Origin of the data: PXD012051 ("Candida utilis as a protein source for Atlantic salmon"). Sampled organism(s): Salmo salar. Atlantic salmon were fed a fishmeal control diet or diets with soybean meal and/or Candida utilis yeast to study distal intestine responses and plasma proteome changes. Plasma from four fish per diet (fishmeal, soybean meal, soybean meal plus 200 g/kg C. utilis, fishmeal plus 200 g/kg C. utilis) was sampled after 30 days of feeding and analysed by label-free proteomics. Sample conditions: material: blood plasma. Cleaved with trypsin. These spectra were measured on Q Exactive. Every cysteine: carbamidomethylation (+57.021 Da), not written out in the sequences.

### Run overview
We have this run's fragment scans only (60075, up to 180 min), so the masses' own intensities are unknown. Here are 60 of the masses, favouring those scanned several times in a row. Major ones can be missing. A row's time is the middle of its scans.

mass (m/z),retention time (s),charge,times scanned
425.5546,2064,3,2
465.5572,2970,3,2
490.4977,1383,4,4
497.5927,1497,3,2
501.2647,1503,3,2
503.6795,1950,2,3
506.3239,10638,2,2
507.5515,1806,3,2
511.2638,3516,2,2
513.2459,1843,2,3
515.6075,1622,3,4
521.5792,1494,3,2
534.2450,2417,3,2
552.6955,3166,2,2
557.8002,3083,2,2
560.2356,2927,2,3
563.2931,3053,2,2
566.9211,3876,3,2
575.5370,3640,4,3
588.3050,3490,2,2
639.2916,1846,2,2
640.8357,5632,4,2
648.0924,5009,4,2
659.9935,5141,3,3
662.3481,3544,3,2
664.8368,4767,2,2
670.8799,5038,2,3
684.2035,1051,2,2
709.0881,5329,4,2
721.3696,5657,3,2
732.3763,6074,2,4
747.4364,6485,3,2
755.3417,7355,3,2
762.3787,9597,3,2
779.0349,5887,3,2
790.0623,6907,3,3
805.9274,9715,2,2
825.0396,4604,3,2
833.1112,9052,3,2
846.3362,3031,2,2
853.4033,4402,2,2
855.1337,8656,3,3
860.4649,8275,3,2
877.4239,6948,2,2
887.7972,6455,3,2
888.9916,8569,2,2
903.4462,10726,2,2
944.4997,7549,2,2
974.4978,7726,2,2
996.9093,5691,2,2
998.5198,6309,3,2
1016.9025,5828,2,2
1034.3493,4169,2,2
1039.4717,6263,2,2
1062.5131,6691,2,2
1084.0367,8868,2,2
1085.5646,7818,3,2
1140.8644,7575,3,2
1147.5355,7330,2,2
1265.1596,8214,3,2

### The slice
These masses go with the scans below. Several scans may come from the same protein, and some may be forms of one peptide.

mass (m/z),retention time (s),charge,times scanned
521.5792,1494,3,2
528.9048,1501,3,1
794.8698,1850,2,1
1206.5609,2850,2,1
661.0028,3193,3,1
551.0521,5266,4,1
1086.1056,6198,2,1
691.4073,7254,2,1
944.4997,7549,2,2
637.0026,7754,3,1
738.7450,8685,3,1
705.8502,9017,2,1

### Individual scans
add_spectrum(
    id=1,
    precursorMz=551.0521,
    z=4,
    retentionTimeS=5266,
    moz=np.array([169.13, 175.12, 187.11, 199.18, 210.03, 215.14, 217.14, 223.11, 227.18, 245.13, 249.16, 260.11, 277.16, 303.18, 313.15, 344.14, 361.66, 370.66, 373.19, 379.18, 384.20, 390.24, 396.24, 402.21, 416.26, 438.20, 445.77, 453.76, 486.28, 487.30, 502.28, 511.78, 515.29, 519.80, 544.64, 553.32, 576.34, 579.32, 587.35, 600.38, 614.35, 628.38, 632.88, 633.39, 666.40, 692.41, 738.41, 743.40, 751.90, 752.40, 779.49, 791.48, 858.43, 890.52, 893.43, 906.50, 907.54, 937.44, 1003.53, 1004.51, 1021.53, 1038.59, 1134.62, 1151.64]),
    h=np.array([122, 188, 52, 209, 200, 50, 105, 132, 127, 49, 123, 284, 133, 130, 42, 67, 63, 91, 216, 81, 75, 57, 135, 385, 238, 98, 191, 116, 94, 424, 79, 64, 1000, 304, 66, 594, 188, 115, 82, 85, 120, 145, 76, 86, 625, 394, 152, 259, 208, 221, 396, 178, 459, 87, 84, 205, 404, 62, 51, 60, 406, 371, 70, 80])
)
Peptide candidates:
- KKDSNNSYLIMQILHLQR (99%)
From: Leucine-rich repeat-containing protein DDB_G0290503 isoform X1 (LOC106569441, A0ABM3CUI0)
Fragment assignments: 175.12 (y1), 303.18 (y2), 313.15 (b8^3+), 373.19 (internal-IMQ), 379.18 (b7-17^2+), 390.24 (y6^2+), 416.26 (y3), 445.77 (y7-17^2+), 486.28 (internal-LIMQ), 519.80 (y8^2+), 553.32 (y4), 576.34 (y9^2+), 632.88 (y10^2+), 633.39 (y10^2+ M+1), 666.40 (y5), 779.49 (y6), 890.52 (y7-17), 907.54 (y7), 937.44 (b8), 1038.59 (y8)
Likely interfering peptide: RSASILDDVLRFEK, 3+, precursor 550.30. Ions: 402.21 (b4), 515.29 (b5), 579.32 (y4), 628.38 (b6), 692.41 (y5), 743.40 (b7), 791.48 (y6), 858.43 (b8), 906.50 (y7), 1021.53 (y8), 1134.62 (y9)

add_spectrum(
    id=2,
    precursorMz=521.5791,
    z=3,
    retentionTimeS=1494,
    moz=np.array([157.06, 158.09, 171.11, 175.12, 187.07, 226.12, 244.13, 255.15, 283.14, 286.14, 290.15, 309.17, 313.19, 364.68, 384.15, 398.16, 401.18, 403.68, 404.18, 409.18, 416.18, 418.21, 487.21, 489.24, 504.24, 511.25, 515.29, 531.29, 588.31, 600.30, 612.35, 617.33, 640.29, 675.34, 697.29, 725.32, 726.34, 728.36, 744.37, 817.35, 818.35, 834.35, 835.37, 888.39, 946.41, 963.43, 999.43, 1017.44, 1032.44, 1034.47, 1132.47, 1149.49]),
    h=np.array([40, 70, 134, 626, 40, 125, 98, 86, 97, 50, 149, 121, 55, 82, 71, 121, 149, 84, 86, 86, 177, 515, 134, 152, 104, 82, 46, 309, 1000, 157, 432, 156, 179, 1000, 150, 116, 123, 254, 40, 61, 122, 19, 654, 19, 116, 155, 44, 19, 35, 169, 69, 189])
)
Peptide candidates:
- LGDKDAQCSGLQDR (99%)
From: Leucine-rich repeat-containing protein DDB_G0290503 isoform X1 (LOC106569441, A0ABM3CUI0)
Fragment assignments: 158.09 (y1-17), 171.11 (b2), 175.12 (y1), 187.07 (internal-DA), 244.13 (internal-DK), 286.14 (b3), 290.15 (y2), 364.68 (b7^2+), 401.18 (y3-17), 416.18 (internal-GDKD), 418.21 (y3), 511.25 (b5-18), 531.29 (y4), 588.31 (y5), 600.30 (b6), 675.34 (y6), 725.32 (y13^2+), 728.36 (b7), 818.35 (y7-17), 835.37 (y7), 888.39 (b8), 946.41 (y8-17), 963.43 (y8), 1017.44 (y9-17), 1032.44 (b10), 1034.47 (y9), 1132.47 (y10-17), 1149.49 (y10)
Likely interfering peptide: HGGEQTSHIPSGVPR, 3+, precursor 520.26. Ions: 515.29 (y5), 612.35 (y6), 697.29 (b7), 834.35 (b8)

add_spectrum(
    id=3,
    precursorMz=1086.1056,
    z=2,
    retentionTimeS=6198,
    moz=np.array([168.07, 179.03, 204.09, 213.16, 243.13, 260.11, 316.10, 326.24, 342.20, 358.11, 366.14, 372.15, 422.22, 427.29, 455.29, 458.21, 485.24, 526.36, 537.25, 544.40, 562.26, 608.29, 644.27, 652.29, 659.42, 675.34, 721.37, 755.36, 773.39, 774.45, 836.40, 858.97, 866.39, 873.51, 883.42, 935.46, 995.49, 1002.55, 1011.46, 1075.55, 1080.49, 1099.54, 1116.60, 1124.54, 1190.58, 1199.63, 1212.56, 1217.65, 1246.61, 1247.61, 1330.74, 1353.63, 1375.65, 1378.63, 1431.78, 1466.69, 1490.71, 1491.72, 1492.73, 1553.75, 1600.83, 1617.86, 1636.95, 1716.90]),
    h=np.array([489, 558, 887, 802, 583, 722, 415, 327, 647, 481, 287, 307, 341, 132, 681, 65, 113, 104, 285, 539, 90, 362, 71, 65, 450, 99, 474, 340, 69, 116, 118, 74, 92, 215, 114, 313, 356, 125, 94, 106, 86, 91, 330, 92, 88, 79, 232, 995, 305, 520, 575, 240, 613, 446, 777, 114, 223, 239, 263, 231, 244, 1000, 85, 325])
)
Peptide candidates:
- LVLEVWTLTNEVDDLKKR (99%)
From: Leucine-rich repeat-containing protein DDB_G0290503 isoform X1 (LOC106569441, A0ABM3CUI0)
Fragment assignments: 213.16 (b2), 326.24 (b3), 342.20 (internal-VLE), 427.29 (a4), 455.29 (b4), 544.40 (y4), 659.42 (y5), 774.45 (y6), 858.97 (y14^2+), 873.51 (y7), 1002.55 (y8), 1116.60 (y9), 1199.63 (y10-18), 1217.65 (y10), 1330.74 (y11), 1431.78 (y12), 1600.83 (y13-17), 1617.86 (y13), 1716.90 (y14)

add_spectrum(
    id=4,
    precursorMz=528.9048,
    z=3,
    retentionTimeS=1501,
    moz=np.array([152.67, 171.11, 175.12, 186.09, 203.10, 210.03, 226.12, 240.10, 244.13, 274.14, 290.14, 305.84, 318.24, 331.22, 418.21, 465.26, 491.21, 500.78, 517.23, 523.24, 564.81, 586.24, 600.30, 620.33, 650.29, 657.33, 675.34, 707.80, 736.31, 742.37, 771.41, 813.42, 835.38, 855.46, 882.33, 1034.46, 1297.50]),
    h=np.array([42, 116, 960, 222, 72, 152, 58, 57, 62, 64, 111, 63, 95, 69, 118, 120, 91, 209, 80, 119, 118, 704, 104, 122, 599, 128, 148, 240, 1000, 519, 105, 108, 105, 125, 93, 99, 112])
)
Against scan 2, this peptide measures about 21.98 Da heavier. The peaks in common include scan 2's b2, y1, y2, y3, y6, y7 and y9. Shifted by that mass, divided by the ion's charge: scan 2's y13^2+ to 736.31.
Peptide candidates:
- LGDKDAQCSGLQDR, carrying a sodium ion in place of a proton (+21.982 Da) at an undetermined site (90%)
From: Leucine-rich repeat-containing protein DDB_G0290503 isoform X1 (LOC106569441, A0ABM3CUI0)
Fragment assignments: 171.11 (b2), 175.12 (y1), 244.13 (internal-DK), 290.14 (y2), 418.21 (y3), 491.21 (y13^3+), 523.24 (p-17^3+), 586.24 (y10^2+), 650.29 (y11^2+), 657.33 (y6-18), 675.34 (y6), 707.80 (y12^2+), 736.31 (y13^2+), 835.38 (y7), 1034.46 (y9)

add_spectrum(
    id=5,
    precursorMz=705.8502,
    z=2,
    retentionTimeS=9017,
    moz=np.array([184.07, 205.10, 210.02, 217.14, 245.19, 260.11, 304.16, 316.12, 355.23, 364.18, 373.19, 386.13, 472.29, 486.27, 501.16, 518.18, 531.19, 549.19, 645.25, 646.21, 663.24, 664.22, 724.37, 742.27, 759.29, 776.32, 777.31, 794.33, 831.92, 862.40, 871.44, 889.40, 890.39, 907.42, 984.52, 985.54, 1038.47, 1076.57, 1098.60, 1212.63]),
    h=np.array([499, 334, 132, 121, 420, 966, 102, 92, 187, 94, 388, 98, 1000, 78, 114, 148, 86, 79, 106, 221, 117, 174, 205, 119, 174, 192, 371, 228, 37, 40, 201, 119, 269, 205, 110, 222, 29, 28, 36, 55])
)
Peptide candidates:
- DSNNSYLIMQIL (90%)
From: Leucine-rich repeat-containing protein DDB_G0290503 isoform X1 (LOC106569441, A0ABM3CUI0)
Fragment assignments: 245.19 (y2), 316.12 (internal-SNN), 355.23 (y3-18), 364.18 (internal-SYL), 373.19 (internal-IMQ), 486.27 (y4-18), 501.16 (b5-17), 518.18 (b5), 663.24 (b6-18), 664.22 (b6-17), 776.32 (b7-18), 777.31 (b7-17), 794.33 (b7), 889.40 (b8-18), 890.39 (b8-17), 907.42 (b8), 1076.57 (y9-18)

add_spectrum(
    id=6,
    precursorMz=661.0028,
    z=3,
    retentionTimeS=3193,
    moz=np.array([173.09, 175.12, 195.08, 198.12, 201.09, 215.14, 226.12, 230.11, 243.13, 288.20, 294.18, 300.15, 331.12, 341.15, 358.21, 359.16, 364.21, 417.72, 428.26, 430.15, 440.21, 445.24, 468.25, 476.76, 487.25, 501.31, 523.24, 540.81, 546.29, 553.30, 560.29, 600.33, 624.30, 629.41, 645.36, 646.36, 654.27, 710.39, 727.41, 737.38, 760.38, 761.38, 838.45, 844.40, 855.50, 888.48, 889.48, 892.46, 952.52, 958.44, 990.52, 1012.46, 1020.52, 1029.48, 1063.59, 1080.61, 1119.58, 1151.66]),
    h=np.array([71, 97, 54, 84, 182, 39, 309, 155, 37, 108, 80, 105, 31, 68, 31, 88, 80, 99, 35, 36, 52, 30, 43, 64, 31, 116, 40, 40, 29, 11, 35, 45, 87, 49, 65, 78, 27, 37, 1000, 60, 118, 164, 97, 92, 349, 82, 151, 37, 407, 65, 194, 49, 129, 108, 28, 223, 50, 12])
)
Peptide candidates:
- KTQELEDNAPQPENVLR (99%)
From: Leucine-rich repeat-containing protein DDB_G0290503 isoform X1 (LOC106569441, A0ABM3CUI0)
Fragment assignments: 175.12 (y1), 198.12 (internal-PQ-28), 215.14 (internal-EL-28), 226.12 (internal-PQ), 230.11 (internal-TQ), 243.13 (internal-EL), 288.20 (y2), 341.15 (internal-PEN), 358.21 (b3), 359.16 (internal-TQE), 364.21 (y6^2+), 430.15 (internal-EDNA), 440.21 (internal-PENV), 468.25 (y8-17^2+), 476.76 (y8^2+), 487.25 (b4), 501.31 (y4), 560.29 (y10-18^2+), 600.33 (b5), 710.39 (y6-17), 727.41 (y6), 844.40 (b7), 952.52 (y8), 958.44 (b8), 1012.46 (b9-17), 1029.48 (b9), 1119.58 (y10-18)

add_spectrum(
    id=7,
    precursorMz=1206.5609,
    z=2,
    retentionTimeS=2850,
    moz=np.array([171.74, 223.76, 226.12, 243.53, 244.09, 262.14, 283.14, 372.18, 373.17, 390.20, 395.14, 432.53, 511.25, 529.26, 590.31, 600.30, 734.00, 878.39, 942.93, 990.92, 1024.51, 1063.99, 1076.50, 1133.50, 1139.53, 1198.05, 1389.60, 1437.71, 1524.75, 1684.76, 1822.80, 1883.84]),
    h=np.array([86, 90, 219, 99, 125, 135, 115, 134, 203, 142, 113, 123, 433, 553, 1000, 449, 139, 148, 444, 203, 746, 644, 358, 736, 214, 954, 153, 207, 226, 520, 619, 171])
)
Relative to scan 2, this peptide measures about 849.39 Da heavier. Recurring here: scan 2's b6. Shifted by that mass: that scan's y1 to 1024.51 (y8 here), y2 to 1139.53 (y9 here), y5 to 1437.71 (y12 here), y7 to 1684.76 (y14 here), y9 to 1883.84 (y16 here).
Peptide candidates:
- LGDKDAQCSGLQDRYDSLQDK (99%)
From: Leucine-rich repeat-containing protein DDB_G0290503 isoform X1 (LOC106569441, A0ABM3CUI0)
Fragment assignments: 244.09 (internal-QD), 262.14 (y2), 372.18 (y3-18), 373.17 (y3-17), 390.20 (y3), 511.25 (b5-18), 529.26 (b5), 590.31 (y5), 600.30 (b6), 1024.51 (y8), 1063.99 (y18^2+), 1133.50 (b20^2+), 1139.53 (y9), 1198.05 (p-17^2+), 1437.71 (y12), 1684.76 (y14), 1822.80 (b16), 1883.84 (y16)

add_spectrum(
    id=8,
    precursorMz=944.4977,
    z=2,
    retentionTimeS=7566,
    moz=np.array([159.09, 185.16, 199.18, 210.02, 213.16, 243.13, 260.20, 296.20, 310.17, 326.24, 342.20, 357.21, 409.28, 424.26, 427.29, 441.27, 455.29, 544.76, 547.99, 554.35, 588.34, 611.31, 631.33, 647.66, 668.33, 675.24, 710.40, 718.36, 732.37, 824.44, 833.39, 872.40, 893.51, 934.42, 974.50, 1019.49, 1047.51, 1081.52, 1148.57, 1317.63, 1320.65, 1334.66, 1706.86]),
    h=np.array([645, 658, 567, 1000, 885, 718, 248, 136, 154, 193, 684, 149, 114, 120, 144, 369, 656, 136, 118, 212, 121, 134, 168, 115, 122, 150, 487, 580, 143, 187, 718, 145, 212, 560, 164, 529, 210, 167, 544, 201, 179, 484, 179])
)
Compared with scan 3, the neutral mass is about 283.22 Da lighter. Recurring here: that scan's b2, b3 and b4. Shifted by that mass: that scan's y9 to 833.39 (y7 here), y11 to 1047.51 (y9 here), y12 to 1148.57 (y10 here), y13 to 1334.66 (y11 here).
Peptide candidates:
- LVLEVWTLTN(+0.98)EVDDLK (99%)
From: Leucine-rich repeat-containing protein DDB_G0290503 isoform X1 (LOC106569441, A0ABM3CUI0)
Fragment assignments: 159.09 (imm(W)), 185.16 (a2), 213.16 (b2), 243.13 (internal-LE), 260.20 (y2), 326.24 (b3), 342.20 (internal-VLE), 357.21 (y3-18), 441.27 (internal-VLEV), 455.29 (b4), 554.35 (b5), 718.36 (y6), 833.39 (y7), 1047.51 (y9), 1148.57 (y10), 1317.63 (y11-17), 1334.66 (y11)

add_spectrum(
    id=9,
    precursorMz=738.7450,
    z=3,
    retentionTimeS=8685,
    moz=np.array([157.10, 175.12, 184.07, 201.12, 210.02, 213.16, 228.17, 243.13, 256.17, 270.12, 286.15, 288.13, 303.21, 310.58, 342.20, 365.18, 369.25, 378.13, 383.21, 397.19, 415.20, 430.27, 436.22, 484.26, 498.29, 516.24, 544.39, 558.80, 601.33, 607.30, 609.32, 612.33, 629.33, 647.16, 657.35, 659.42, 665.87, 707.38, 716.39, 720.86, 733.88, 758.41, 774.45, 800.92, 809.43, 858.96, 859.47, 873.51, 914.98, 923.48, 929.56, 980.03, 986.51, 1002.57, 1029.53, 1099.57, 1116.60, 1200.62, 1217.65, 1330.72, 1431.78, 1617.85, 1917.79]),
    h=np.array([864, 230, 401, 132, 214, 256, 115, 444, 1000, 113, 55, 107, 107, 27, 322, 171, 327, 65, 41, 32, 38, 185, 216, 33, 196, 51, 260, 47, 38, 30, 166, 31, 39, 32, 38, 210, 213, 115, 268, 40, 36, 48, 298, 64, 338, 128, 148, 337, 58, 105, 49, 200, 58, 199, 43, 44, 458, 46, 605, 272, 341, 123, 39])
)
Relative to scan 3, this peptide measures about 43.02 Da heavier. Shared peaks include scan 3's y7, y8, y9, y10, y11, y12, y13 and y14^2+. Shifted by that mass: that scan's b4 to 498.29.
Peptide candidates:
- (+43.01)-LVLEVWTLTNEVDDLKKR (90%)
From: Leucine-rich repeat-containing protein DDB_G0290503 isoform X1 (LOC106569441, A0ABM3CUI0)
Fragment assignments: 157.10 (b1), 175.12 (y1), 213.16 (internal-VL), 228.17 (a2), 243.13 (internal-LE), 256.17 (b2), 270.12 (internal-WT-18), 286.15 (internal-VW), 288.13 (internal-WT), 303.21 (y2), 342.20 (internal-VLE), 369.25 (b3), 498.29 (b4), 516.24 (internal-EVWT), 544.39 (y4), 558.80 (y9^2+), 609.32 (y10^2+), 657.35 (y11-17^2+), 659.42 (y5), 665.87 (y11^2+), 707.38 (y12-18^2+), 716.39 (y12^2+), 774.45 (y6), 800.92 (y13-17^2+), 809.43 (y13^2+), 858.96 (y14^2+), 859.47 (y14^2+ M+1), 873.51 (y7), 914.98 (y15-17^2+), 923.48 (y15^2+), 980.03 (y16^2+), 1002.57 (y8), 1099.57 (y9-17), 1116.60 (y9), 1200.62 (y10-17), 1217.65 (y10), 1330.72 (y11), 1431.78 (y12), 1617.85 (y13)

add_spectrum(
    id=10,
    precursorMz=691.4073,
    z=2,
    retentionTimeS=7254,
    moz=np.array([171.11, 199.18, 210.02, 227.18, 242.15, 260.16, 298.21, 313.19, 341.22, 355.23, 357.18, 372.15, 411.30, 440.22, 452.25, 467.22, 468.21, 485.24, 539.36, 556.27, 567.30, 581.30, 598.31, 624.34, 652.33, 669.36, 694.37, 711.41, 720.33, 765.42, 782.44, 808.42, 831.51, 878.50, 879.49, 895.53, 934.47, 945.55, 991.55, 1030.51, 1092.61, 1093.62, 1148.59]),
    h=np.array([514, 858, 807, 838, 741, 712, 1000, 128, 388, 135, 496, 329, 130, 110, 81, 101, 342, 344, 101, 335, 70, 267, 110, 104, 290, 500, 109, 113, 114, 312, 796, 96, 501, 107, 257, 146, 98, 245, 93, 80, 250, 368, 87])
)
Peptide candidates:
- IIAIQNEILNLQ (99%)
From: Leucine-rich repeat-containing protein DDB_G0290503 isoform X1 (LOC106569441, A0ABM3CUI0)
Fragment assignments: 199.18 (a2), 227.18 (b2), 242.15 (y2-18), 260.16 (y2), 298.21 (b3), 313.19 (internal-AIQ), 341.22 (internal-ILN), 357.18 (y3-17), 372.15 (internal-QNE), 411.30 (b4), 485.24 (internal-IQNE), 539.36 (b5), 711.41 (y6-18), 765.42 (b7-17), 782.44 (b7), 878.50 (b8-17), 895.53 (b8)

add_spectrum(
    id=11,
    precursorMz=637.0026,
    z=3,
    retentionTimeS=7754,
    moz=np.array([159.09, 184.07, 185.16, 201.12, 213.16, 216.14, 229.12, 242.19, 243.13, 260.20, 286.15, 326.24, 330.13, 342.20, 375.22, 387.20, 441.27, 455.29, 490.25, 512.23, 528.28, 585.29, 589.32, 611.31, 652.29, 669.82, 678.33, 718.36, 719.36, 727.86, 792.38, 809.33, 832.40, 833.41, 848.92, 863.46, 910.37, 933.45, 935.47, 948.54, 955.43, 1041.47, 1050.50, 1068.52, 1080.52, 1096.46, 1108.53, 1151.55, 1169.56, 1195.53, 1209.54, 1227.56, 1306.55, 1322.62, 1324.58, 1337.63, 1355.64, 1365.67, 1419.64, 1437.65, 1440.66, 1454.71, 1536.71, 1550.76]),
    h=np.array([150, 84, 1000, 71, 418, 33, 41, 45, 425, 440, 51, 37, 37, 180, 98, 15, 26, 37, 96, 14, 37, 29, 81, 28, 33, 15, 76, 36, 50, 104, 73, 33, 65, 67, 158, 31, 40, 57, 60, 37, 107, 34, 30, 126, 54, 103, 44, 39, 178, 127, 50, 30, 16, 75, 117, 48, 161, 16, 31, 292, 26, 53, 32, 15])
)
Peptide candidates: no peptide assigned

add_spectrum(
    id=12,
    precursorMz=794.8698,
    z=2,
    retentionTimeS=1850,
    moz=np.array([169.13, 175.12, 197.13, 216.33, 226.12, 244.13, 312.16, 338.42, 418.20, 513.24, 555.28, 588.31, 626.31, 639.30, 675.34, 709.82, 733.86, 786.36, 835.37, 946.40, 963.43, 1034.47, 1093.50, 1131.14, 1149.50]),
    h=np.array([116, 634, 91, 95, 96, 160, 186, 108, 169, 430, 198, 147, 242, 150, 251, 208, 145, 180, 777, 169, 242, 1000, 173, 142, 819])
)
Compared with scan 2, the neutral mass is about 26.01 Da heavier. Recurring here: that scan's y1, y3, y5, y6, y7, y8, y9 and y10. Shifted by that mass: scan 2's b2 to 197.13, b3 to 312.16, b6 to 626.31.
Peptide candidates:
- (+26.02)-LGDKDAQCSGLQDR (90%)
From: Leucine-rich repeat-containing protein DDB_G0290503 isoform X1 (LOC106569441, A0ABM3CUI0)
Fragment assignments: 169.13 (a2), 175.12 (y1), 197.13 (b2), 244.13 (internal-DK), 312.16 (b3), 418.20 (y3), 555.28 (b5), 588.31 (y5), 626.31 (b6), 639.30 (y11^2+), 675.34 (y6), 786.36 (p-17^2+), 835.37 (y7), 946.40 (y8-17), 963.43 (y8), 1034.47 (y9), 1149.50 (y10)

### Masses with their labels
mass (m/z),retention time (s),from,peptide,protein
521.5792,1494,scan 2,LGDKDAQCSGLQDR,Leucine-rich repeat-containing protein DDB_G0290503 isoform X1 (A0ABM3CUI0)
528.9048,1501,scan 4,"LGDKDAQCSGLQDR and a sodium ion in place of a proton (+21.982 Da), position not fixed by the fragments",Leucine-rich repeat-containing protein DDB_G0290503 isoform X1 (A0ABM3CUI0)
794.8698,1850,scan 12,(+26.02)-LGDKDAQCSGLQDR,Leucine-rich repeat-containing protein DDB_G0290503 isoform X1 (A0ABM3CUI0)
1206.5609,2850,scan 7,LGDKDAQCSGLQDRYDSLQDK,Leucine-rich repeat-containing protein DDB_G0290503 isoform X1 (A0ABM3CUI0)
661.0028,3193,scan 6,KTQELEDNAPQPENVLR,Leucine-rich repeat-containing protein DDB_G0290503 isoform X1 (A0ABM3CUI0)
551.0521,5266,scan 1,KKDSNNSYLIMQILHLQR,Leucine-rich repeat-containing protein DDB_G0290503 isoform X1 (A0ABM3CUI0)
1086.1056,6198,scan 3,LVLEVWTLTNEVDDLKKR,Leucine-rich repeat-containing protein DDB_G0290503 isoform X1 (A0ABM3CUI0)
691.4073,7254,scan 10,IIAIQNEILNLQ,Leucine-rich repeat-containing protein DDB_G0290503 isoform X1 (A0ABM3CUI0)
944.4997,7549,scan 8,LVLEVWTLTN(+0.98)EVDDLK,Leucine-rich repeat-containing protein DDB_G0290503 isoform X1 (A0ABM3CUI0)
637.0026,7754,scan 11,unlabelled,-
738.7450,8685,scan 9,(+43.01)-LVLEVWTLTNEVDDLKKR,Leucine-rich repeat-containing protein DDB_G0290503 isoform X1 (A0ABM3CUI0)
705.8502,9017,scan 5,DSNNSYLIMQIL,Leucine-rich repeat-containing protein DDB_G0290503 isoform X1 (A0ABM3CUI0)

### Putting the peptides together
- Scans 1, 2, 3, 4, 5, 6, 7, 8, 9, 10 and 12: 8 peptides of Leucine-rich repeat-containing protein DDB_G0290503 isoform X1 (LOC106569441, A0ABM3CUI0). These scans cover residues 699-716, 764-784, 802-819 and 844-872 of its 2322 residues.